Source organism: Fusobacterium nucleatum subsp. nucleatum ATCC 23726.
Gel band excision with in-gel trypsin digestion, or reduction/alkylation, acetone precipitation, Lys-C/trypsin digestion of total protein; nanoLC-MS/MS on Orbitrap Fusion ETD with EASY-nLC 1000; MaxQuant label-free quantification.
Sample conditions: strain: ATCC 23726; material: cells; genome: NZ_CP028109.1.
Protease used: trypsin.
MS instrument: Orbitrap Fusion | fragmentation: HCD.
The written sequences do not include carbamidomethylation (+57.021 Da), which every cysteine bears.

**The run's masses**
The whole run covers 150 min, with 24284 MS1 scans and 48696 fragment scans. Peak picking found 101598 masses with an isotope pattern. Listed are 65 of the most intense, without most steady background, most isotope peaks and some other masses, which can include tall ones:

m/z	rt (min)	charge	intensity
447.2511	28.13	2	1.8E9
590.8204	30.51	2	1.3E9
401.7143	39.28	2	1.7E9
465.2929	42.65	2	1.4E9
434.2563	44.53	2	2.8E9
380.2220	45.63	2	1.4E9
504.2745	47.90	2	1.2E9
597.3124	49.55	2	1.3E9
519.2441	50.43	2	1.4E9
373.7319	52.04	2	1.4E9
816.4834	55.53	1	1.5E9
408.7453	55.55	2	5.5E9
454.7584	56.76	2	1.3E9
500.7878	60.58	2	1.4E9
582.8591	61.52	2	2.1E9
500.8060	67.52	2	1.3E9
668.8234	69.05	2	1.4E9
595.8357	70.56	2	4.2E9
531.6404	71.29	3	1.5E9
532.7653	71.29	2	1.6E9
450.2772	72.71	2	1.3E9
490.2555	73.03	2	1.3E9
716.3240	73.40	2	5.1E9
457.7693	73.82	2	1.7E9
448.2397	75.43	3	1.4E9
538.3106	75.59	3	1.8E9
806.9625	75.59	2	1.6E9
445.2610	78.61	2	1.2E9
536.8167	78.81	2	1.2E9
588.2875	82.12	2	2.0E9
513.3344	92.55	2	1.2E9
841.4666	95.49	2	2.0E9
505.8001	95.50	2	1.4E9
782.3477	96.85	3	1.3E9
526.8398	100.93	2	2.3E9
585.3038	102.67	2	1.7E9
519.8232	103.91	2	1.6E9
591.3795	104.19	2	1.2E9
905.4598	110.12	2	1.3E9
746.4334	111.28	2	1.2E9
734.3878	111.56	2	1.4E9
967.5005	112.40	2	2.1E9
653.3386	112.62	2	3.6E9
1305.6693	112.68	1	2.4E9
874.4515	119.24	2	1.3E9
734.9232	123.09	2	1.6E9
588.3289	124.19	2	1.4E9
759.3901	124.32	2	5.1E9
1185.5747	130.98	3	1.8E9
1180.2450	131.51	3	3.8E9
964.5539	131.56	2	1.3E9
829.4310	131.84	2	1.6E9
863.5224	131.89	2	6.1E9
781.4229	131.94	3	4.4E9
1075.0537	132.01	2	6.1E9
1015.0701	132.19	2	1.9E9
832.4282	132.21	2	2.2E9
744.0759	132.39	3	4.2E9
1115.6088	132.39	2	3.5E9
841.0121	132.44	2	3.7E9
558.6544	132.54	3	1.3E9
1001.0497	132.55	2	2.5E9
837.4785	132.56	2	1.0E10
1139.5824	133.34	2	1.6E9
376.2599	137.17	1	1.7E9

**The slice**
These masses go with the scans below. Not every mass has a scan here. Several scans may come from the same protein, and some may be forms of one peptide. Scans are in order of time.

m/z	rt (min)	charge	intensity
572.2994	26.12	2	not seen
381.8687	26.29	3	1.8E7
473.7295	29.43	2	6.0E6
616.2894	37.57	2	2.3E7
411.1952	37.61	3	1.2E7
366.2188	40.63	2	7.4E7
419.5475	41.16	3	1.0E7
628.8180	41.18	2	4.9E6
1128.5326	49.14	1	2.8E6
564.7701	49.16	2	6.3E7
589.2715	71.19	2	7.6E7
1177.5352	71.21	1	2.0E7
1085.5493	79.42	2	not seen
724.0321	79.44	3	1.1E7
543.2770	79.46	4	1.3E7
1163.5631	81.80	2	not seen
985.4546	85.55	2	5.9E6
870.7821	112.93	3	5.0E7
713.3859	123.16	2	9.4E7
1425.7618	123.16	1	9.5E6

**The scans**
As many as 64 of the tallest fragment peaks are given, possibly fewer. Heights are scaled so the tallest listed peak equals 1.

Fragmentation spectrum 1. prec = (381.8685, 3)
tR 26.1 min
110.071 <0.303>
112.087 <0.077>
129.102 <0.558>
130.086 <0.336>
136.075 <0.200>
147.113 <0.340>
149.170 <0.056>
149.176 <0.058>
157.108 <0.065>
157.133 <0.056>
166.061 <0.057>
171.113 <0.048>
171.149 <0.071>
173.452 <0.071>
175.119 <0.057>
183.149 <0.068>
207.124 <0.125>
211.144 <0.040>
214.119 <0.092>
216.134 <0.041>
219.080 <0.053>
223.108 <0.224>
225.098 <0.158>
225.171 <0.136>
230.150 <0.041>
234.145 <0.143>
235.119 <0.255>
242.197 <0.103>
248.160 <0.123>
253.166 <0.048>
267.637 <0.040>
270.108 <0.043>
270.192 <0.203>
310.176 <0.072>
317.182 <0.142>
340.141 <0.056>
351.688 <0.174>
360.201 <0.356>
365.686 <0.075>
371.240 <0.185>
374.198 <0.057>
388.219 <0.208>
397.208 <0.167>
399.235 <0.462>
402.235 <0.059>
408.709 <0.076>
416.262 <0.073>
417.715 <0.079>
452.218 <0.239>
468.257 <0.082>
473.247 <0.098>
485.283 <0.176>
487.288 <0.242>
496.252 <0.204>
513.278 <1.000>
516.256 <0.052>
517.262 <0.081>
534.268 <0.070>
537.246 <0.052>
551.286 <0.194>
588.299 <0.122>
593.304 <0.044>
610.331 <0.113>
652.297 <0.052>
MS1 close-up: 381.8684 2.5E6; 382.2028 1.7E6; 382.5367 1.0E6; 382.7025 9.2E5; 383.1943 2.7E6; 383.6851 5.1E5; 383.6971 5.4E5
First choice: RLENPHSYK (99%)
From: Nicotinate phosphoribosyltransferase (pncB, D5RBZ8)
Fragment assignments:
110.071 <0.303> <Imm-H>
112.087 <0.077> <Imm-R-NH3>
129.102 <0.558> <y1-H2O>
130.086 <0.336> <y1-NH3>
136.075 <0.200> <Imm-Y>
147.113 <0.340> <y1>
149.170 <0.056> <?>
149.176 <0.058> <?>
157.108 <0.065> <?>
157.133 <0.056> <?>
166.061 <0.057> <?>
171.113 <0.048> <?>
171.149 <0.071> <?>
173.452 <0.071> <?>
175.119 <0.057> <?>
183.149 <0.068> <?>
207.124 <0.125> <int. PH-CO>
211.144 <0.040> <?>
214.119 <0.092> <?>
216.134 <0.041> <?>
219.080 <0.053> <?>
223.108 <0.224> <?>
225.098 <0.158> <int. HS>
225.171 <0.136> <?>
230.150 <0.041> <?>
234.145 <0.143> <?>
235.119 <0.255> <int. PH>
242.197 <0.103> <a2>
248.160 <0.123> <?>
253.166 <0.048> <b2-NH3>
267.637 <0.040> <y4++>
270.108 <0.043> <?>
270.192 <0.203> <b2>
310.176 <0.072> <y2>
317.182 <0.142> <?>
340.141 <0.056> <?>
351.688 <0.174> <?>
360.201 <0.356> <?>
365.686 <0.075> <b6-NH3++>
371.240 <0.185> <a3>
374.198 <0.057> <b6++>
388.219 <0.208> <?>
397.208 <0.167> <y3>
399.235 <0.462> <b3>
402.235 <0.059> <?>
408.709 <0.076> <b7-H2O++>
416.262 <0.073> <?>
417.715 <0.079> <b7++>
452.218 <0.239> <?>
468.257 <0.082> <?>
473.247 <0.098> <?>
485.283 <0.176> <a4>
487.288 <0.242> <?>
496.252 <0.204> <b4-NH3>
513.278 <1.000> <b4>
516.256 <0.052> <y4-H2O>
517.262 <0.081> <?>
534.268 <0.070> <y4>
537.246 <0.052> <?>
551.286 <0.194> <?>
588.299 <0.122> <?>
593.304 <0.044> <b5-NH3>
610.331 <0.113> <b5>
652.297 <0.052> <?>

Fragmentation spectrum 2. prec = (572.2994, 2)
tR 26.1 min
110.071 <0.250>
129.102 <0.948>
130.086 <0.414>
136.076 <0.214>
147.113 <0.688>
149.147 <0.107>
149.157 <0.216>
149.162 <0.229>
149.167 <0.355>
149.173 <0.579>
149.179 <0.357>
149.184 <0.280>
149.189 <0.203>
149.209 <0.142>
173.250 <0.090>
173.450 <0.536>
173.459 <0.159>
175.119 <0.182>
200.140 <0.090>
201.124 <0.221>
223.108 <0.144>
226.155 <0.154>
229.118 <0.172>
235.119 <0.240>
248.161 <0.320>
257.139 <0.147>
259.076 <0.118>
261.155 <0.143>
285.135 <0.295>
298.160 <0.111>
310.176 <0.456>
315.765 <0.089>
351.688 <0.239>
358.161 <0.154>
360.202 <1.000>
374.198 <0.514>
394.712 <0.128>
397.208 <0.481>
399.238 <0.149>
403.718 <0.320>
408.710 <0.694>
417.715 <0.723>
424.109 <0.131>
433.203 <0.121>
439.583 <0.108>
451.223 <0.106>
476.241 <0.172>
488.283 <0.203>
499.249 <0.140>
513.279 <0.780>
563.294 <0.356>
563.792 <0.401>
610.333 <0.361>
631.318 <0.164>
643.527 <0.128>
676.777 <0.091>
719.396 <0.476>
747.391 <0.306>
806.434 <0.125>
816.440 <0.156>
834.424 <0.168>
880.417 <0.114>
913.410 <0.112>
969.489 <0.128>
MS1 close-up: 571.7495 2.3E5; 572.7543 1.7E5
The same neutral mass as scan 1, in a different charge state and at about the same time. Recurring here: that scan's b3, b4, b5, b6++, b7++, y1, y2 and y3.
First choice: RLENPHSYK (99%)
From: Nicotinate phosphoribosyltransferase (pncB, D5RBZ8)
Fragment assignments:
110.071 <0.250> <Imm-H>
129.102 <0.948> <y1-H2O>
130.086 <0.414> <y1-NH3>
136.076 <0.214> <Imm-Y>
147.113 <0.688> <y1>
149.147 <0.107> <?>
149.157 <0.216> <?>
149.162 <0.229> <?>
149.167 <0.355> <?>
149.173 <0.579> <?>
149.179 <0.357> <?>
149.184 <0.280> <?>
149.189 <0.203> <?>
149.209 <0.142> <?>
173.250 <0.090> <?>
173.450 <0.536> <?>
173.459 <0.159> <?>
175.119 <0.182> <?>
200.140 <0.090> <?>
201.124 <0.221> <?>
223.108 <0.144> <?>
226.155 <0.154> <?>
229.118 <0.172> <?>
235.119 <0.240> <int. PH>
248.161 <0.320> <?>
257.139 <0.147> <b4++>
259.076 <0.118> <?>
261.155 <0.143> <?>
285.135 <0.295> <?>
298.160 <0.111> <?>
310.176 <0.456> <y2>
315.765 <0.089> <?>
351.688 <0.239> <?>
358.161 <0.154> <?>
360.202 <1.000> <?>
374.198 <0.514> <b6++>
394.712 <0.128> <?>
397.208 <0.481> <y3>
399.238 <0.149> <b3>
403.718 <0.320> <?>
408.710 <0.694> <b7-H2O++>
417.715 <0.723> <b7++>
424.109 <0.131> <?>
433.203 <0.121> <?>
439.583 <0.108> <?>
451.223 <0.106> <?>
476.241 <0.172> <?>
488.283 <0.203> <?>
499.249 <0.140> <b8++>
513.279 <0.780> <b4>
563.294 <0.356> <precursor-H2O++>
563.792 <0.401> <precursor-NH3++>
610.333 <0.361> <b5>
631.318 <0.164> <y5>
643.527 <0.128> <?>
676.777 <0.091> <?>
719.396 <0.476> <a6>
747.391 <0.306> <b6>
806.434 <0.125> <?>
816.440 <0.156> <?>
834.424 <0.168> <b7>
880.417 <0.114> <?>
913.410 <0.112> <?>
969.489 <0.128> <y8-H2O>

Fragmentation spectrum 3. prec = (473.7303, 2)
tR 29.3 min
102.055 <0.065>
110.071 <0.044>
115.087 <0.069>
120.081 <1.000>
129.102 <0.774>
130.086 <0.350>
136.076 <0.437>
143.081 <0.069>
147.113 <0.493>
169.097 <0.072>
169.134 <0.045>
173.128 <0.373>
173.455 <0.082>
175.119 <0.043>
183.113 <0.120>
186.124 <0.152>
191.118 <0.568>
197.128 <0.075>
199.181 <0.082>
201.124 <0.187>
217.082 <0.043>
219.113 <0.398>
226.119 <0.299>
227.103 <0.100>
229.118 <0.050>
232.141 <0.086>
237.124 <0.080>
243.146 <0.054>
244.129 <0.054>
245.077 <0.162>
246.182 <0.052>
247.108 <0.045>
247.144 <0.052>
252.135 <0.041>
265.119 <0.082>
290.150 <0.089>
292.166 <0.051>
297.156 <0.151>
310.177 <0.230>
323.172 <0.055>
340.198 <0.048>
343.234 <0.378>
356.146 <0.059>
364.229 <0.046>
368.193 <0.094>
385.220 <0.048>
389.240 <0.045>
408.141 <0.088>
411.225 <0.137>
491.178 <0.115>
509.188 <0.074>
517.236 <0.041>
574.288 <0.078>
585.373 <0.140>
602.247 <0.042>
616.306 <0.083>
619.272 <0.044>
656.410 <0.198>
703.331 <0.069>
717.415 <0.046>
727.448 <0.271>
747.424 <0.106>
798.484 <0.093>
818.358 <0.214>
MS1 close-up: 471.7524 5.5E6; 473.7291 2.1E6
First choice: KDEYTYK (99%)
From: Nicotinate phosphoribosyltransferase (pncB, D5RBZ8)
Fragment assignments:
102.055 <0.065> <Imm-E>
110.071 <0.044> <?>
115.087 <0.069> <?>
120.081 <1.000> <?>
129.102 <0.774> <y1-H2O>
130.086 <0.350> <y1-NH3>
136.076 <0.437> <Imm-Y>
143.081 <0.069> <?>
147.113 <0.493> <y1>
169.097 <0.072> <?>
169.134 <0.045> <?>
173.128 <0.373> <?>
173.455 <0.082> <?>
175.119 <0.043> <?>
183.113 <0.120> <?>
186.124 <0.152> <?>
191.118 <0.568> <?>
197.128 <0.075> <?>
199.181 <0.082> <?>
201.124 <0.187> <?>
217.082 <0.043> <?>
219.113 <0.398> <?>
226.119 <0.299> <b2-H2O>
227.103 <0.100> <b2-NH3>
229.118 <0.050> <?>
232.141 <0.086> <?>
237.124 <0.080> <?>
243.146 <0.054> <?>
244.129 <0.054> <b2>
245.077 <0.162> <?>
246.182 <0.052> <?>
247.108 <0.045> <?>
247.144 <0.052> <?>
252.135 <0.041> <?>
265.119 <0.082> <?>
290.150 <0.089> <?>
292.166 <0.051> <y2-H2O>
297.156 <0.151> <?>
310.177 <0.230> <y2>
323.172 <0.055> <?>
340.198 <0.048> <?>
343.234 <0.378> <?>
356.146 <0.059> <b3-NH3>
364.229 <0.046> <?>
368.193 <0.094> <?>
385.220 <0.048> <?>
389.240 <0.045> <?>
408.141 <0.088> <int. DEY>
411.225 <0.137> <y3>
491.178 <0.115> <?>
509.188 <0.074> <int. DEYT>
517.236 <0.041> <?>
574.288 <0.078> <y4>
585.373 <0.140> <?>
602.247 <0.042> <?>
616.306 <0.083> <?>
619.272 <0.044> <b5-H2O>
656.410 <0.198> <?>
703.331 <0.069> <y5>
717.415 <0.046> <?>
727.448 <0.271> <?>
747.424 <0.106> <?>
798.484 <0.093> <?>
818.358 <0.214> <y6>

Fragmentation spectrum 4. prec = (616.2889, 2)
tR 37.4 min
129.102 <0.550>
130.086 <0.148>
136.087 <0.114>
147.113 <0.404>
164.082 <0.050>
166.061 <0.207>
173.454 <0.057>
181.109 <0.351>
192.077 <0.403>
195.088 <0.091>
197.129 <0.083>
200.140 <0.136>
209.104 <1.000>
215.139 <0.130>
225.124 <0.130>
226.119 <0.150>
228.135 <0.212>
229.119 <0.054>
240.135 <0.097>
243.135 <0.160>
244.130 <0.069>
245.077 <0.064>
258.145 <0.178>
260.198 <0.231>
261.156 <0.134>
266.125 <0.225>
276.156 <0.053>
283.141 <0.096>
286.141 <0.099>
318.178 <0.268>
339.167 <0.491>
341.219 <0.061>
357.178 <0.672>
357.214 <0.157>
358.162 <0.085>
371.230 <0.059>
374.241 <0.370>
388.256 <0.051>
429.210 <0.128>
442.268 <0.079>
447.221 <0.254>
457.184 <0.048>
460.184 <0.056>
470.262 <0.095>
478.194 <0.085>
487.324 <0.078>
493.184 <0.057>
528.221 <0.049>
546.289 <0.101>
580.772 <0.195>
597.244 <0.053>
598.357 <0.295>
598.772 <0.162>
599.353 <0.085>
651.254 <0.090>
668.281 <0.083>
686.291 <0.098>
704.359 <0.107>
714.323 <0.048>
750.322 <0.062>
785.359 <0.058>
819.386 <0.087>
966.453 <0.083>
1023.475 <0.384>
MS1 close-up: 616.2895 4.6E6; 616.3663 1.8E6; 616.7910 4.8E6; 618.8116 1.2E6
First choice: AHGFDSAVEGNK (99%)
From: Nicotinate phosphoribosyltransferase (pncB, D5RBZ8)
Fragment assignments:
129.102 <0.550> <y1-H2O>
130.086 <0.148> <y1-NH3>
136.087 <0.114> <?>
147.113 <0.404> <y1>
164.082 <0.050> <?>
166.061 <0.207> <?>
173.454 <0.057> <?>
181.109 <0.351> <a2>
192.077 <0.403> <?>
195.088 <0.091> <?>
197.129 <0.083> <?>
200.140 <0.136> <?>
209.104 <1.000> <b2>
215.139 <0.130> <?>
225.124 <0.130> <?>
226.119 <0.150> <?>
228.135 <0.212> <?>
229.119 <0.054> <?>
240.135 <0.097> <int. SAV-H2O>
243.135 <0.160> <?>
244.130 <0.069> <y2-NH3>
245.077 <0.064> <?>
258.145 <0.178> <int. SAV>
260.198 <0.231> <?>
261.156 <0.134> <y2>
266.125 <0.225> <b3>
276.156 <0.053> <?>
283.141 <0.096> <?>
286.141 <0.099> <int. VEG>
318.178 <0.268> <y3>
339.167 <0.491> <?>
341.219 <0.061> <?>
357.178 <0.672> <int. AVEG>
357.214 <0.157> <?>
358.162 <0.085> <?>
371.230 <0.059> <?>
374.241 <0.370> <?>
388.256 <0.051> <?>
429.210 <0.128> <y4-H2O>
442.268 <0.079> <?>
447.221 <0.254> <y4>
457.184 <0.048> <int. HGFD>
460.184 <0.056> <?>
470.262 <0.095> <?>
478.194 <0.085> <?>
487.324 <0.078> <?>
493.184 <0.057> <?>
528.221 <0.049> <b5>
546.289 <0.101> <y5>
580.772 <0.195> <y11++>
597.244 <0.053> <b6-H2O>
598.357 <0.295> <?>
598.772 <0.162> <?>
599.353 <0.085> <?>
651.254 <0.090> <?>
668.281 <0.083> <b7-H2O>
686.291 <0.098> <b7>
704.359 <0.107> <y7>
714.323 <0.048> <?>
750.322 <0.062> <?>
785.359 <0.058> <b8>
819.386 <0.087> <y8>
966.453 <0.083> <y9>
1023.475 <0.384> <y10>

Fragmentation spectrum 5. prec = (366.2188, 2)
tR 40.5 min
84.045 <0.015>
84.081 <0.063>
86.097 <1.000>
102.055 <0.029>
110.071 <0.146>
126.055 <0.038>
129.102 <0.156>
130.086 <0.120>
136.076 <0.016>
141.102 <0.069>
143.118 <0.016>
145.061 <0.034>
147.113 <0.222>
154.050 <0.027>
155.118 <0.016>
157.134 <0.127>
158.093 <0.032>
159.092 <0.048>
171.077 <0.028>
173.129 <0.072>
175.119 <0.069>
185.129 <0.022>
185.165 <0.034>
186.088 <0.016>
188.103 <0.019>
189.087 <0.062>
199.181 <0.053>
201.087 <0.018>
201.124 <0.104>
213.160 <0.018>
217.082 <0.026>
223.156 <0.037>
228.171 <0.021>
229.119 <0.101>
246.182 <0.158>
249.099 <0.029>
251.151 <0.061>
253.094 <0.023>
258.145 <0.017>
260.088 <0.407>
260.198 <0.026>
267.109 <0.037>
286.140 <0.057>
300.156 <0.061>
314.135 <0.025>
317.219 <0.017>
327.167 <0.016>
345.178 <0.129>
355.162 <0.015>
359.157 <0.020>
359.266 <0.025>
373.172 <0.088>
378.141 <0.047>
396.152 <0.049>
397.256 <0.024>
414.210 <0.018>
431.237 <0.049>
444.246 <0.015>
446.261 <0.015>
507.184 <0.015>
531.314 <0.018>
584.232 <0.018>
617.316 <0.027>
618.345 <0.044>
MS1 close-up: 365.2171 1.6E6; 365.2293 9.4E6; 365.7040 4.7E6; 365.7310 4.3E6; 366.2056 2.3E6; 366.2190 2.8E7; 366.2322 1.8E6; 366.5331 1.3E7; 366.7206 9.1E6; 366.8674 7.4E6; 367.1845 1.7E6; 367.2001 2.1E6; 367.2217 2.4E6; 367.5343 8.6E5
First choice: LSGDIVK (80%)
Fragment assignments:
84.045 <0.015> <?>
84.081 <0.063> <Imm-K-NH3>
86.097 <1.000> <Imm-L/I>
102.055 <0.029> <?>
110.071 <0.146> <?>
126.055 <0.038> <?>
129.102 <0.156> <y1-H2O>
130.086 <0.120> <y1-NH3>
136.076 <0.016> <?>
141.102 <0.069> <?>
143.118 <0.016> <?>
145.061 <0.034> <int. SG>
147.113 <0.222> <y1>
154.050 <0.027> <?>
155.118 <0.016> <?>
157.134 <0.127> <?>
158.093 <0.032> <?>
159.092 <0.048> <?>
171.077 <0.028> <?>
173.129 <0.072> <a2>
175.119 <0.069> <?>
185.129 <0.022> <?>
185.165 <0.034> <int. IV-CO>
186.088 <0.016> <?>
188.103 <0.019> <?>
189.087 <0.062> <?>
199.181 <0.053> <?>
201.087 <0.018> <?>
201.124 <0.104> <b2>
213.160 <0.018> <int. IV>
217.082 <0.026> <?>
223.156 <0.037> <?>
228.171 <0.021> <y2-H2O>
229.119 <0.101> <int. DI>
246.182 <0.158> <y2>
249.099 <0.029> <?>
251.151 <0.061> <?>
253.094 <0.023> <?>
258.145 <0.017> <b3>
260.088 <0.407> <int. SGD>
260.198 <0.026> <?>
267.109 <0.037> <?>
286.140 <0.057> <int. GDI>
300.156 <0.061> <?>
314.135 <0.025> <?>
317.219 <0.017> <?>
327.167 <0.016> <?>
345.178 <0.129> <a4>
355.162 <0.015> <b4-H2O>
359.157 <0.020> <?>
359.266 <0.025> <y3>
373.172 <0.088> <b4>
378.141 <0.047> <?>
396.152 <0.049> <?>
397.256 <0.024> <?>
414.210 <0.018> <?>
431.237 <0.049> <?>
444.246 <0.015> <?>
446.261 <0.015> <?>
507.184 <0.015> <?>
531.314 <0.018> <y5>
584.232 <0.018> <?>
617.316 <0.027> <?>
618.345 <0.044> <y6>

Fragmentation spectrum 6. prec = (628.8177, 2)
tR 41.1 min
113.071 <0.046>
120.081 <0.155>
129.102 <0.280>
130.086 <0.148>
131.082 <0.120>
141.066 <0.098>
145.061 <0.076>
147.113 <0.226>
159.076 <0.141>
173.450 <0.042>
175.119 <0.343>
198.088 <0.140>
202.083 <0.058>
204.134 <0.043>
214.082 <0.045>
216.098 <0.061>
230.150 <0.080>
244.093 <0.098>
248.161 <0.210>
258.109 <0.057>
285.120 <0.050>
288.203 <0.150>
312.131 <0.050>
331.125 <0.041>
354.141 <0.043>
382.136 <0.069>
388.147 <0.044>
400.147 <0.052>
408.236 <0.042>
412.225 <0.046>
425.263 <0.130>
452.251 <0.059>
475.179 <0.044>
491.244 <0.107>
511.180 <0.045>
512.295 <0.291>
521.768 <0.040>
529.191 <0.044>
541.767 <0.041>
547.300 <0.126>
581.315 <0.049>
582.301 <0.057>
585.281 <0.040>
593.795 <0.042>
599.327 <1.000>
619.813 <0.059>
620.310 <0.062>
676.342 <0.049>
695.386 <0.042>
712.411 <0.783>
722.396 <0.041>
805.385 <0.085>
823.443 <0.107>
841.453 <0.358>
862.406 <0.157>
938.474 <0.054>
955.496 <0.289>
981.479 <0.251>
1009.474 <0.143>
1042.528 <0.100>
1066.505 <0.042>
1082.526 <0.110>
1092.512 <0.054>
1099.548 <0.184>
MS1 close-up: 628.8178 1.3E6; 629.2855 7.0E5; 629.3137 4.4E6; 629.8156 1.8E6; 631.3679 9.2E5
First choice: KRFDEEGFTK (99%)
From: Nicotinate phosphoribosyltransferase (pncB, D5RBZ8)
Fragment assignments:
113.071 <0.046> <?>
120.081 <0.155> <Imm-F>
129.102 <0.280> <y1-H2O>
130.086 <0.148> <y1-NH3>
131.082 <0.120> <?>
141.066 <0.098> <?>
145.061 <0.076> <?>
147.113 <0.226> <y1>
159.076 <0.141> <?>
173.450 <0.042> <?>
175.119 <0.343> <?>
198.088 <0.140> <?>
202.083 <0.058> <?>
204.134 <0.043> <?>
214.082 <0.045> <?>
216.098 <0.061> <?>
230.150 <0.080> <y2-H2O>
244.093 <0.098> <?>
248.161 <0.210> <y2>
258.109 <0.057> <?>
285.120 <0.050> <?>
288.203 <0.150> <?>
312.131 <0.050> <?>
331.125 <0.041> <?>
354.141 <0.043> <?>
382.136 <0.069> <?>
388.147 <0.044> <?>
400.147 <0.052> <?>
408.236 <0.042> <?>
412.225 <0.046> <?>
425.263 <0.130> <?>
452.251 <0.059> <y4>
475.179 <0.044> <?>
491.244 <0.107> <?>
511.180 <0.045> <?>
512.295 <0.291> <?>
521.768 <0.040> <?>
529.191 <0.044> <?>
541.767 <0.041> <?>
547.300 <0.126> <b4>
581.315 <0.049> <?>
582.301 <0.057> <?>
585.281 <0.040> <?>
593.795 <0.042> <?>
599.327 <1.000> <?>
619.813 <0.059> <precursor-H2O++>
620.310 <0.062> <precursor-NH3++>
676.342 <0.049> <b5>
695.386 <0.042> <?>
712.411 <0.783> <?>
722.396 <0.041> <?>
805.385 <0.085> <b6>
823.443 <0.107> <?>
841.453 <0.358> <?>
862.406 <0.157> <b7>
938.474 <0.054> <?>
955.496 <0.289> <?>
981.479 <0.251> <a8>
1009.474 <0.143> <b8>
1042.528 <0.100> <?>
1066.505 <0.042> <?>
1082.526 <0.110> <?>
1092.512 <0.054> <b9-H2O>
1099.548 <0.184> <?>
Probable second peptide in the scan: ASGSNELSSHIR, 2+, precursor 629.31. Ions: b2 (159.076), y1 (175.119), b3 (216.098), y2 (288.203), y3 (425.263), y4 (512.295), y5 (599.327), y6 (712.411), y7 (841.453), y8 (955.496), y9 (1042.528), y10 (1099.548)

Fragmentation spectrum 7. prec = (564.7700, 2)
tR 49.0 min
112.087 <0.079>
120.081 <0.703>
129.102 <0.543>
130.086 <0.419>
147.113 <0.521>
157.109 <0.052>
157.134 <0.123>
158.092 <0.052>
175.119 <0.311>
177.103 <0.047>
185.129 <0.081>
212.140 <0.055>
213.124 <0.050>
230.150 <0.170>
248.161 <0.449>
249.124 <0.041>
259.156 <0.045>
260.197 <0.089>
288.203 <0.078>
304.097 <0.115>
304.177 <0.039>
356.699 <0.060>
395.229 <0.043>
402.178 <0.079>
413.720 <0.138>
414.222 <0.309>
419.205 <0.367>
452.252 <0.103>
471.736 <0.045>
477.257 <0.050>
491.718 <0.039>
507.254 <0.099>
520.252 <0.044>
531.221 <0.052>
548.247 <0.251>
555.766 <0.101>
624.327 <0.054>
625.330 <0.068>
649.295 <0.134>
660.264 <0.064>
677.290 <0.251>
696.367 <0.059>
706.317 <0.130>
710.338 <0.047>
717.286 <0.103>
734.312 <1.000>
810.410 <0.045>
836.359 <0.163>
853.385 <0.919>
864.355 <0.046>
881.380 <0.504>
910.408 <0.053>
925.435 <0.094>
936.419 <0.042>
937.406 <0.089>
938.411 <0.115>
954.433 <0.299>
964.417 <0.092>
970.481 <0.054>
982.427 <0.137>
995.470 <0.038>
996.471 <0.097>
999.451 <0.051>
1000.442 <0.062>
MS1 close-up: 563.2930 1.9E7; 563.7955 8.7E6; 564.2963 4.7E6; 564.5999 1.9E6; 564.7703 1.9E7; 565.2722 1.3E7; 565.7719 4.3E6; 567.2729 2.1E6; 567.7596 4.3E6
Compared with scan 6, the neutral mass is about 128.10 Da lighter. The peaks in common include scan 6's y1, y2 and y4. Moved by the same mass: that scan's b4 to 419.205 (b3 here), b5 to 548.247 (b4 here), b6 to 677.290 (b5 here), b7 to 734.312 (b6 here), b8 to 881.380 (b7 here).
First choice: RFDEEGFTK (99%)
From: Nicotinate phosphoribosyltransferase (pncB, D5RBZ8)
Fragment assignments:
112.087 <0.079> <Imm-R-NH3>
120.081 <0.703> <Imm-F>
129.102 <0.543> <y1-H2O>
130.086 <0.419> <y1-NH3>
147.113 <0.521> <y1>
157.109 <0.052> <?>
157.134 <0.123> <?>
158.092 <0.052> <?>
175.119 <0.311> <?>
177.103 <0.047> <?>
185.129 <0.081> <?>
212.140 <0.055> <?>
213.124 <0.050> <?>
230.150 <0.170> <y2-H2O>
248.161 <0.449> <y2>
249.124 <0.041> <int. FT>
259.156 <0.045> <?>
260.197 <0.089> <?>
288.203 <0.078> <?>
304.097 <0.115> <?>
304.177 <0.039> <b2>
356.699 <0.060> <?>
395.229 <0.043> <y3>
402.178 <0.079> <b3-NH3>
413.720 <0.138> <?>
414.222 <0.309> <?>
419.205 <0.367> <b3>
452.252 <0.103> <y4>
471.736 <0.045> <?>
477.257 <0.050> <?>
491.718 <0.039> <b8++>
507.254 <0.099> <?>
520.252 <0.044> <a4>
531.221 <0.052> <b4-NH3>
548.247 <0.251> <b4>
555.766 <0.101> <precursor-H2O++>
624.327 <0.054> <?>
625.330 <0.068> <?>
649.295 <0.134> <a5>
660.264 <0.064> <b5-NH3>
677.290 <0.251> <b5>
696.367 <0.059> <?>
706.317 <0.130> <a6>
710.338 <0.047> <y6>
717.286 <0.103> <b6-NH3>
734.312 <1.000> <b6>
810.410 <0.045> <?>
836.359 <0.163> <?>
853.385 <0.919> <a7>
864.355 <0.046> <b7-NH3>
881.380 <0.504> <b7>
910.408 <0.053> <?>
925.435 <0.094> <?>
936.419 <0.042> <?>
937.406 <0.089> <?>
938.411 <0.115> <?>
954.433 <0.299> <a8>
964.417 <0.092> <b8-H2O>
970.481 <0.054> <?>
982.427 <0.137> <b8>
995.470 <0.038> <?>
996.471 <0.097> <?>
999.451 <0.051> <?>
1000.442 <0.062> <?>

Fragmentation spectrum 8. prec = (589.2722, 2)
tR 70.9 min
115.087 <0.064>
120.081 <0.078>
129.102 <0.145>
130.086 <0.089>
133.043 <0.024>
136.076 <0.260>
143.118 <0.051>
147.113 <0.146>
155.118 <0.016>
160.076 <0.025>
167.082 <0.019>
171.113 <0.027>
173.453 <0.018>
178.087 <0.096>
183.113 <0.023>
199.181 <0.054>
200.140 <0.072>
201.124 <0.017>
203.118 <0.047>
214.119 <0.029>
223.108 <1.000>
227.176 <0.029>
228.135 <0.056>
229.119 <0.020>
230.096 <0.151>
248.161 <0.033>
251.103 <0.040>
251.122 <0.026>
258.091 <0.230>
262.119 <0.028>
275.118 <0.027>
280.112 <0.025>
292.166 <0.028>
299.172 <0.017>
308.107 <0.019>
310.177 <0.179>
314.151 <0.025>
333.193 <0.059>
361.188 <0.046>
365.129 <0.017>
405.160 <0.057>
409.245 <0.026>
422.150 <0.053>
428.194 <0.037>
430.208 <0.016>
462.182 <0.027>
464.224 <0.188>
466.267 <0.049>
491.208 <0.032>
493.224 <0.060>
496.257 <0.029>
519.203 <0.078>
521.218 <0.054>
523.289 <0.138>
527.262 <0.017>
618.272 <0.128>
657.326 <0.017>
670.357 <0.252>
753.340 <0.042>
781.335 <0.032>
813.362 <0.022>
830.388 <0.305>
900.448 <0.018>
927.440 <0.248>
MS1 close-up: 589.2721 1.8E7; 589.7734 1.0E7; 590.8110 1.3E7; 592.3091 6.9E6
First choice: SYPCFGGVYK (99%)
From: Nicotinate phosphoribosyltransferase (pncB, D5RBZ8)
Fragment assignments:
115.087 <0.064> <?>
120.081 <0.078> <Imm-F>
129.102 <0.145> <y1-H2O>
130.086 <0.089> <y1-NH3>
133.043 <0.024> <Imm-C(cam)>
136.076 <0.260> <Imm-Y>
143.118 <0.051> <?>
147.113 <0.146> <y1>
155.118 <0.016> <?>
160.076 <0.025> <?>
167.082 <0.019> <?>
171.113 <0.027> <?>
173.453 <0.018> <?>
178.087 <0.096> <?>
183.113 <0.023> <?>
199.181 <0.054> <?>
200.140 <0.072> <?>
201.124 <0.017> <?>
203.118 <0.047> <?>
214.119 <0.029> <int. GGV>
223.108 <1.000> <a2>
227.176 <0.029> <?>
228.135 <0.056> <?>
229.119 <0.020> <?>
230.096 <0.151> <int. PC-CO>
248.161 <0.033> <?>
251.103 <0.040> <b2>
251.122 <0.026> <?>
258.091 <0.230> <int. PC>
262.119 <0.028> <int. FGG>
275.118 <0.027> <?>
280.112 <0.025> <int. CF-CO>
292.166 <0.028> <y2-H2O>
299.172 <0.017> <?>
308.107 <0.019> <int. CF>
310.177 <0.179> <y2>
314.151 <0.025> <?>
333.193 <0.059> <?>
361.188 <0.046> <int. FGGV>
365.129 <0.017> <int. CFG>
405.160 <0.057> <int. PCF>
409.245 <0.026> <y3>
422.150 <0.053> <int. CFGG>
428.194 <0.037> <?>
430.208 <0.016> <?>
462.182 <0.027> <int. PCFG>
464.224 <0.188> <y8++>
466.267 <0.049> <y4>
491.208 <0.032> <?>
493.224 <0.060> <?>
496.257 <0.029> <?>
519.203 <0.078> <int. PCFGG>
521.218 <0.054> <?>
523.289 <0.138> <y5>
527.262 <0.017> <?>
618.272 <0.128> <int. PCFGGV>
657.326 <0.017> <?>
670.357 <0.252> <y6>
753.340 <0.042> <?>
781.335 <0.032> <?>
813.362 <0.022> <y7-NH3>
830.388 <0.305> <y7>
900.448 <0.018> <?>
927.440 <0.248> <y8>

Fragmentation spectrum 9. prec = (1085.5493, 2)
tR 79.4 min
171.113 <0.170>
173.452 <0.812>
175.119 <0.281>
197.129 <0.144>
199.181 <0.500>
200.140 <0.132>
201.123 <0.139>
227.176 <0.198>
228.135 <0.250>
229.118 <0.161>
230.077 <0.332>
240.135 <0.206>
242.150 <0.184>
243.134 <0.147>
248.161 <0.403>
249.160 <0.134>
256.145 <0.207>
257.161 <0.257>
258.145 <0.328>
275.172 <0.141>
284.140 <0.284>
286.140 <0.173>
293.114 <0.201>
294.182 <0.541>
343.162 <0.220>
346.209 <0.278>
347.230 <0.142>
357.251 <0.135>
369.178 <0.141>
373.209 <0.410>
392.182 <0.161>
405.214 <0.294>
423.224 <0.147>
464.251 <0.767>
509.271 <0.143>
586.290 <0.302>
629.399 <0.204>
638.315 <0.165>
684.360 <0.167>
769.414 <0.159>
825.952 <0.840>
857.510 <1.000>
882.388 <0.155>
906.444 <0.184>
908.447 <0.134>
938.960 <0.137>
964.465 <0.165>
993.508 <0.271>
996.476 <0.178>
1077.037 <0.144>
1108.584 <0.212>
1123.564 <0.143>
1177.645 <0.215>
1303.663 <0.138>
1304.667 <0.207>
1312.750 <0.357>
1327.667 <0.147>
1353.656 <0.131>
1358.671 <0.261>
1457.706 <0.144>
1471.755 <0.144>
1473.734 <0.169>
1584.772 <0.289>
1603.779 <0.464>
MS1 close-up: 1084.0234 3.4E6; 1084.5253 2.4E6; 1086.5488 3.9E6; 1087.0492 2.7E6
First choice: LLNNDELMIRDEKYEFK (90%)
From: Nicotinate phosphoribosyltransferase (pncB, D5RBZ8)
Fragment assignments:
171.113 <0.170> <?>
173.452 <0.812> <?>
175.119 <0.281> <?>
197.129 <0.144> <?>
199.181 <0.500> <a2>
200.140 <0.132> <?>
201.123 <0.139> <?>
227.176 <0.198> <b2>
228.135 <0.250> <?>
229.118 <0.161> <?>
230.077 <0.332> <?>
240.135 <0.206> <?>
242.150 <0.184> <?>
243.134 <0.147> <?>
248.161 <0.403> <?>
249.160 <0.134> <?>
256.145 <0.207> <?>
257.161 <0.257> <?>
258.145 <0.328> <?>
275.172 <0.141> <?>
284.140 <0.284> <?>
286.140 <0.173> <?>
293.114 <0.201> <?>
294.182 <0.541> <y2>
343.162 <0.220> <?>
346.209 <0.278> <?>
347.230 <0.142> <?>
357.251 <0.135> <?>
369.178 <0.141> <?>
373.209 <0.410> <?>
392.182 <0.161> <?>
405.214 <0.294> <y3-H2O>
423.224 <0.147> <y3>
464.251 <0.767> <?>
509.271 <0.143> <?>
586.290 <0.302> <y4>
629.399 <0.204> <?>
638.315 <0.165> <?>
684.360 <0.167> <?>
769.414 <0.159> <?>
825.952 <0.840> <?>
857.510 <1.000> <?>
882.388 <0.155> <?>
906.444 <0.184> <y14-H2O++>
908.447 <0.134> <?>
938.960 <0.137> <b15++>
964.465 <0.165> <?>
993.508 <0.271> <?>
996.476 <0.178> <?>
1077.037 <0.144> <precursor-NH3++>
1108.584 <0.212> <?>
1123.564 <0.143> <?>
1177.645 <0.215> <?>
1303.663 <0.138> <?>
1304.667 <0.207> <?>
1312.750 <0.357> <?>
1327.667 <0.147> <b11>
1353.656 <0.131> <?>
1358.671 <0.261> <y10>
1457.706 <0.144> <?>
1471.755 <0.144> <y11>
1473.734 <0.169> <?>
1584.772 <0.289> <?>
1603.779 <0.464> <?>
Probable second peptide in the scan: GALDNLTETEKLEDEYAQK, 2+, precursor 1084.02. Ions: b3 (242.150), y2 (275.172), y3 (346.209), y4 (509.271), y5 (638.315), y7 (882.388), y9 (1123.564), y11 (1353.656)

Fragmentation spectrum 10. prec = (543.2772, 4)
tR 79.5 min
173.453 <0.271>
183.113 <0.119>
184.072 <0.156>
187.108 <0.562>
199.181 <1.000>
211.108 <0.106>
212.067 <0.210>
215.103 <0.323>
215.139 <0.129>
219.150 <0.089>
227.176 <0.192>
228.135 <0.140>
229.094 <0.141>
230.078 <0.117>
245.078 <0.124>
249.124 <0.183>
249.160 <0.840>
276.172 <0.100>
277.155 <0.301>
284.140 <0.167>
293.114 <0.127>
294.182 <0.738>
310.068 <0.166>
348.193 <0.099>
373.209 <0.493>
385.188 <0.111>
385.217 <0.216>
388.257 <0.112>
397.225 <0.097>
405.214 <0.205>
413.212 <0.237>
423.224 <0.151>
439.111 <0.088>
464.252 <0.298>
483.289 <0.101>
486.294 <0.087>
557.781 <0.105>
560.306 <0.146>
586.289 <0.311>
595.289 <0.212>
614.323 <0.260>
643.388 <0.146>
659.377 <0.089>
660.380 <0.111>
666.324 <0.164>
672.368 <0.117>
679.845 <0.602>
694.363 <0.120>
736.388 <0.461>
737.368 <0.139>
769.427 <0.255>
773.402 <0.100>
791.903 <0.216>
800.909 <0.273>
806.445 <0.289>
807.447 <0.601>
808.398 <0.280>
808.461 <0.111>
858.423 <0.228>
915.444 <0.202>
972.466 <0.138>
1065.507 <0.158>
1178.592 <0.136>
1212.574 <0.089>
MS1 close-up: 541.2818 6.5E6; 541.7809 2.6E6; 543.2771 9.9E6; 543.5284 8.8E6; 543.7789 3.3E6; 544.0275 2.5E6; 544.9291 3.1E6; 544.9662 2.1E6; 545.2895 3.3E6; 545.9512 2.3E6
The same neutral mass as scan 9, at another charge and at about the same time. Recurring here: scan 9's b2, y2, y3 and y4.
First choice: LLNNDELMIRDEKYEFK (99%)
From: Nicotinate phosphoribosyltransferase (pncB, D5RBZ8)
Fragment assignments:
173.453 <0.271> <?>
183.113 <0.119> <?>
184.072 <0.156> <?>
187.108 <0.562> <?>
199.181 <1.000> <a2>
211.108 <0.106> <?>
212.067 <0.210> <?>
215.103 <0.323> <?>
215.139 <0.129> <?>
219.150 <0.089> <?>
227.176 <0.192> <b2>
228.135 <0.140> <?>
229.094 <0.141> <?>
230.078 <0.117> <?>
245.078 <0.124> <?>
249.124 <0.183> <?>
249.160 <0.840> <?>
276.172 <0.100> <y2-H2O>
277.155 <0.301> <y2-NH3>
284.140 <0.167> <?>
293.114 <0.127> <?>
294.182 <0.738> <y2>
310.068 <0.166> <?>
348.193 <0.099> <?>
373.209 <0.493> <?>
385.188 <0.111> <?>
385.217 <0.216> <?>
388.257 <0.112> <?>
397.225 <0.097> <?>
405.214 <0.205> <y3-H2O>
413.212 <0.237> <y6-H2O++>
423.224 <0.151> <y3>
439.111 <0.088> <?>
464.252 <0.298> <?>
483.289 <0.101> <?>
486.294 <0.087> <?>
557.781 <0.105> <y8++>
560.306 <0.146> <?>
586.289 <0.311> <y4>
595.289 <0.212> <?>
614.323 <0.260> <y9++>
643.388 <0.146> <?>
659.377 <0.089> <?>
660.380 <0.111> <?>
666.324 <0.164> <?>
672.368 <0.117> <?>
679.845 <0.602> <y10++>
694.363 <0.120> <?>
736.388 <0.461> <y11++>
737.368 <0.139> <?>
769.427 <0.255> <?>
773.402 <0.100> <?>
791.903 <0.216> <y12-H2O++>
800.909 <0.273> <y12++>
806.445 <0.289> <?>
807.447 <0.601> <?>
808.398 <0.280> <?>
808.461 <0.111> <?>
858.423 <0.228> <y13++>
915.444 <0.202> <y14++>
972.466 <0.138> <y15++>
1065.507 <0.158> <?>
1178.592 <0.136> <?>
1212.574 <0.089> <?>
Probable second peptide in the scan: YIFVGDGAIK, 2+, precursor 541.80. Ions: y4 (388.257), y6 (560.306), y7 (659.377), y8 (806.445)

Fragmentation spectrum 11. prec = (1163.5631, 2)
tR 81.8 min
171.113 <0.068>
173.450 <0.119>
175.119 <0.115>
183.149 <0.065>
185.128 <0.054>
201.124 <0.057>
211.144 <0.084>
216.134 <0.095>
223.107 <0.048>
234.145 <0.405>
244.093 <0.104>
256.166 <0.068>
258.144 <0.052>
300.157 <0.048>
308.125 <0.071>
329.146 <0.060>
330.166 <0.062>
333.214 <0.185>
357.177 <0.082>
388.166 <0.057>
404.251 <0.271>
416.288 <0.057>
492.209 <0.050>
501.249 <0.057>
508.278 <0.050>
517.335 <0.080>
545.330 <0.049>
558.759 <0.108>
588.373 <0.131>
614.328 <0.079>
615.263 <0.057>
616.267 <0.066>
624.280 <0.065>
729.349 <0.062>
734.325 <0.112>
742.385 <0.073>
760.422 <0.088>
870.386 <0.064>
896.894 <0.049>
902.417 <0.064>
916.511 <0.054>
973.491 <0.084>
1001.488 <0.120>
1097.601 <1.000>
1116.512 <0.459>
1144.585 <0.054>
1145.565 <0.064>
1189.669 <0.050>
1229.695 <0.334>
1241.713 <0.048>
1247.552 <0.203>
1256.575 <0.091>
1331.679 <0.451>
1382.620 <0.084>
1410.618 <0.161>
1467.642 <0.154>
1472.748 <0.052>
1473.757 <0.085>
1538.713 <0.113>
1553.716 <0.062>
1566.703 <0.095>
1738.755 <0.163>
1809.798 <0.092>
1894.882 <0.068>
First choice: SLREQGACVDMYGVGDAIAVSK (99%)
From: Nicotinate phosphoribosyltransferase (pncB, D5RBZ8)
Fragment assignments:
171.113 <0.068> <int. AV>
173.450 <0.119> <?>
175.119 <0.115> <?>
183.149 <0.065> <?>
185.128 <0.054> <int. AI>
201.124 <0.057> <b2>
211.144 <0.084> <?>
216.134 <0.095> <y2-H2O>
223.107 <0.048> <?>
234.145 <0.405> <y2>
244.093 <0.104> <int. GDA>
256.166 <0.068> <int. AIA>
258.144 <0.052> <int. AVS>
300.157 <0.048> <int. DAI>
308.125 <0.071> <?>
329.146 <0.060> <int. GVGD>
330.166 <0.062> <?>
333.214 <0.185> <y3>
357.177 <0.082> <int. GDAI>
388.166 <0.057> <int. GACV>
404.251 <0.271> <y4>
416.288 <0.057> <?>
492.209 <0.050> <?>
501.249 <0.057> <?>
508.278 <0.050> <?>
517.335 <0.080> <y5>
545.330 <0.049> <?>
558.759 <0.108> <?>
588.373 <0.131> <y6>
614.328 <0.079> <b5>
615.263 <0.057> <?>
616.267 <0.066> <?>
624.280 <0.065> <b11++>
729.349 <0.062> <?>
734.325 <0.112> <b13++>
742.385 <0.073> <b7>
760.422 <0.088> <y8>
870.386 <0.064> <?>
896.894 <0.049> <b17-NH3++>
902.417 <0.064> <b8>
916.511 <0.054> <y10>
973.491 <0.084> <a9>
1001.488 <0.120> <b9>
1097.601 <1.000> <?>
1116.512 <0.459> <b10>
1144.585 <0.054> <?>
1145.565 <0.064> <?>
1189.669 <0.050> <?>
1229.695 <0.334> <?>
1241.713 <0.048> <?>
1247.552 <0.203> <b11>
1256.575 <0.091> <?>
1331.679 <0.451> <?>
1382.620 <0.084> <a12>
1410.618 <0.161> <b12>
1467.642 <0.154> <b13>
1472.748 <0.052> <?>
1473.757 <0.085> <?>
1538.713 <0.113> <a14>
1553.716 <0.062> <?>
1566.703 <0.095> <b14>
1738.755 <0.163> <b16>
1809.798 <0.092> <b17>
1894.882 <0.068> <?>

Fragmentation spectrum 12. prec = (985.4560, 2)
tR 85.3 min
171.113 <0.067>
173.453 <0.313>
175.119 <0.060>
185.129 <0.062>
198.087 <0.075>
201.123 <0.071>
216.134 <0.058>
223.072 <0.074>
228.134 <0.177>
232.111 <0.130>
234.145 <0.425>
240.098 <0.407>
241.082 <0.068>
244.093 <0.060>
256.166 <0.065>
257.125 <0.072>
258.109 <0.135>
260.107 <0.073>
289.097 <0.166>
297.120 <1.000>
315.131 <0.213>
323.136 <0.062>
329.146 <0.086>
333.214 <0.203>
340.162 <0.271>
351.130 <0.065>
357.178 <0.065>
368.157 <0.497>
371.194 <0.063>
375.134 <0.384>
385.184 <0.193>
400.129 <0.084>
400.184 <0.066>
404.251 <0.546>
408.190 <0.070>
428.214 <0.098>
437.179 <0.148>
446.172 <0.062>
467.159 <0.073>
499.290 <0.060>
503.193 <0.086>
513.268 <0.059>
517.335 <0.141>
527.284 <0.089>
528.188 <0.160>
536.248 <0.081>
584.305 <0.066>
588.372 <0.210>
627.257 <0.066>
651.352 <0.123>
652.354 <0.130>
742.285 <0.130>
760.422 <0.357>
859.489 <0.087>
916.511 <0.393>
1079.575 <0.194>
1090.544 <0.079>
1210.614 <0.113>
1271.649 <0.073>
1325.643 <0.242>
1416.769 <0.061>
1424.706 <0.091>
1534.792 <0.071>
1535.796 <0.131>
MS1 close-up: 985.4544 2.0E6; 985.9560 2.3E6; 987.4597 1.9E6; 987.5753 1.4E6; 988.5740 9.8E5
Relative to scan 11, this peptide measures about 356.21 Da lighter. Shared peaks include that scan's y2, y3, y4, y5, y6, y8 and y10. Moved by the same mass: scan 11's b5 to 258.109 (b2 here).
First choice: EQGACVDMYGVGDAIAVSK (99%)
From: Nicotinate phosphoribosyltransferase (pncB, D5RBZ8)
Fragment assignments:
171.113 <0.067> <int. AV>
173.453 <0.313> <?>
175.119 <0.060> <?>
185.129 <0.062> <int. AI>
198.087 <0.075> <?>
201.123 <0.071> <?>
216.134 <0.058> <y2-H2O>
223.072 <0.074> <?>
228.134 <0.177> <?>
232.111 <0.130> <int. CV-CO>
234.145 <0.425> <y2>
240.098 <0.407> <b2-H2O>
241.082 <0.068> <b2-NH3>
244.093 <0.060> <int. GDA>
256.166 <0.065> <int. AIA>
257.125 <0.072> <int. QGA>
258.109 <0.135> <b2>
260.107 <0.073> <int. CV>
289.097 <0.166> <int. GAC>
297.120 <1.000> <b3-H2O>
315.131 <0.213> <b3>
323.136 <0.062> <?>
329.146 <0.086> <int. GVGD>
333.214 <0.203> <y3>
340.162 <0.271> <?>
351.130 <0.065> <?>
357.178 <0.065> <int. GDAI>
368.157 <0.497> <b4-H2O>
371.194 <0.063> <int. DAIA>
375.134 <0.384> <int. CVD>
385.184 <0.193> <?>
400.129 <0.084> <?>
400.184 <0.066> <?>
404.251 <0.546> <y4>
408.190 <0.070> <?>
428.214 <0.098> <?>
437.179 <0.148> <?>
446.172 <0.062> <int. ACVD>
467.159 <0.073> <int. DMYG>
499.290 <0.060> <?>
503.193 <0.086> <?>
513.268 <0.059> <?>
517.335 <0.141> <y5>
527.284 <0.089> <?>
528.188 <0.160> <b5-H2O>
536.248 <0.081> <?>
584.305 <0.066> <?>
588.372 <0.210> <y6>
627.257 <0.066> <b6-H2O>
651.352 <0.123> <?>
652.354 <0.130> <?>
742.285 <0.130> <b7-H2O>
760.422 <0.357> <y8>
859.489 <0.087> <y9>
916.511 <0.393> <y10>
1079.575 <0.194> <y11>
1090.544 <0.079> <?>
1210.614 <0.113> <y12>
1271.649 <0.073> <?>
1325.643 <0.242> <y13>
1416.769 <0.061> <?>
1424.706 <0.091> <y14>
1534.792 <0.071> <?>
1535.796 <0.131> <?>

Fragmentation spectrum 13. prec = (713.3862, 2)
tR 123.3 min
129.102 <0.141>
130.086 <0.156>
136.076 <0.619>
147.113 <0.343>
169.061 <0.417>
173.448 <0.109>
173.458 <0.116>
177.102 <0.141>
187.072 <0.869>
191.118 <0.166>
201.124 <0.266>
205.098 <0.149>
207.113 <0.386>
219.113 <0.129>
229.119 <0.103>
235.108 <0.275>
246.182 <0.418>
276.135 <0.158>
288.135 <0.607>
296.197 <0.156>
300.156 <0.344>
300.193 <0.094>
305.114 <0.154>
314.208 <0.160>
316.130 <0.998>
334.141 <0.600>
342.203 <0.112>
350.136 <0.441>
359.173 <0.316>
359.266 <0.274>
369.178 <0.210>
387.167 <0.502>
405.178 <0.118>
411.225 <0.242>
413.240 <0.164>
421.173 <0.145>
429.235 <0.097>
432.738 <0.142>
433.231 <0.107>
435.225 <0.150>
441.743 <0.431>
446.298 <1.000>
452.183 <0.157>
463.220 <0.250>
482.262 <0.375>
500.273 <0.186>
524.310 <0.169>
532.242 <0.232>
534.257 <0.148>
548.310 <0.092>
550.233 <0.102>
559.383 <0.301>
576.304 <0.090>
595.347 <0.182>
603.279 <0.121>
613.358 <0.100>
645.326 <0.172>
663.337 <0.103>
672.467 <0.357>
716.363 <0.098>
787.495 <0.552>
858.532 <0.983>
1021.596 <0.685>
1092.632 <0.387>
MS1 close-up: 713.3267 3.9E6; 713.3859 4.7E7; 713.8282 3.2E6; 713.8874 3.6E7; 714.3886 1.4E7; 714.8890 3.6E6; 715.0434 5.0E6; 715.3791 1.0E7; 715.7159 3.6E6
First choice: EGFAYADLISLVK (99%)
From: Nicotinate phosphoribosyltransferase (pncB, D5RBZ8)
Fragment assignments:
129.102 <0.141> <y1-H2O>
130.086 <0.156> <y1-NH3>
136.076 <0.619> <Imm-Y>
147.113 <0.343> <y1>
169.061 <0.417> <b2-H2O>
173.448 <0.109> <?>
173.458 <0.116> <?>
177.102 <0.141> <int. GF-CO>
187.072 <0.869> <b2>
191.118 <0.166> <int. FA-CO>
201.124 <0.266> <int. IS>
205.098 <0.149> <int. GF>
207.113 <0.386> <int. AY-CO>
219.113 <0.129> <int. FA>
229.119 <0.103> <int. DL>
235.108 <0.275> <int. AY>
246.182 <0.418> <y2>
276.135 <0.158> <int. GFA>
288.135 <0.607> <?>
296.197 <0.156> <int. LIS-H2O>
300.156 <0.344> <int. ADL>
300.193 <0.094> <int. SLV>
305.114 <0.154> <?>
314.208 <0.160> <int. LIS>
316.130 <0.998> <b3-H2O>
334.141 <0.600> <b3>
342.203 <0.112> <int. DLI>
350.136 <0.441> <int. YAD>
359.173 <0.316> <?>
359.266 <0.274> <y3>
369.178 <0.210> <?>
387.167 <0.502> <b4-H2O>
405.178 <0.118> <b4>
411.225 <0.242> <?>
413.240 <0.164> <int. ADLI>
421.173 <0.145> <int. AYAD>
429.235 <0.097> <int. DLIS>
432.738 <0.142> <?>
433.231 <0.107> <?>
435.225 <0.150> <?>
441.743 <0.431> <?>
446.298 <1.000> <y4>
452.183 <0.157> <?>
463.220 <0.250> <int. YADL>
482.262 <0.375> <?>
500.273 <0.186> <?>
524.310 <0.169> <?>
532.242 <0.232> <?>
534.257 <0.148> <?>
548.310 <0.092> <?>
550.233 <0.102> <b5-H2O>
559.383 <0.301> <y5>
576.304 <0.090> <?>
595.347 <0.182> <?>
603.279 <0.121> <?>
613.358 <0.100> <?>
645.326 <0.172> <?>
663.337 <0.103> <?>
672.467 <0.357> <y6>
716.363 <0.098> <?>
787.495 <0.552> <y7>
858.532 <0.983> <y8>
1021.596 <0.685> <y9>
1092.632 <0.387> <y10>

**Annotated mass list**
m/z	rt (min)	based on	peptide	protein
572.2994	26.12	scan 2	RLENPHSYK	pncB
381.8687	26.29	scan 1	RLENPHSYK	pncB
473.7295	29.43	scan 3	KDEYTYK	pncB
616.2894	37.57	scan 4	AHGFDSAVEGNK	pncB
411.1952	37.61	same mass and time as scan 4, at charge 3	AHGFDSAVEGNK	pncB
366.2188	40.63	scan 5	LSGDIVK (uncertain)	-
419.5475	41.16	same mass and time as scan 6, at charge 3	KRFDEEGFTK	pncB
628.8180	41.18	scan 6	KRFDEEGFTK	pncB
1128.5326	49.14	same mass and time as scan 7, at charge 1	RFDEEGFTK	pncB
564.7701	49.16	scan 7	RFDEEGFTK	pncB
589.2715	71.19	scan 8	SYPCFGGVYK	pncB
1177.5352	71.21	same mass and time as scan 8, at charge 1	SYPCFGGVYK	pncB
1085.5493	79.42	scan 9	LLNNDELMIRDEKYEFK	pncB
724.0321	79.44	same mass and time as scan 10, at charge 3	LLNNDELMIRDEKYEFK	pncB
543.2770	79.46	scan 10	LLNNDELMIRDEKYEFK	pncB
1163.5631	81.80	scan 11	SLREQGACVDMYGVGDAIAVSK	pncB
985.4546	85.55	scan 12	EQGACVDMYGVGDAIAVSK	pncB
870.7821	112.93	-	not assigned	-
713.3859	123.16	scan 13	EGFAYADLISLVK	pncB
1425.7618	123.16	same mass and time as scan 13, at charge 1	EGFAYADLISLVK	pncB

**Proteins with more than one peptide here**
- Scans 1, 2, 3, 4, 6, 7, 8, 9, 10, 11, 12 and 13: 10 peptides of Nicotinate phosphoribosyltransferase (pncB, D5RBZ8). These scans cover residues 167-178, 291-300, 316-347, 381-393, 401-417, 423-429 and 472-480 of its 501 residues.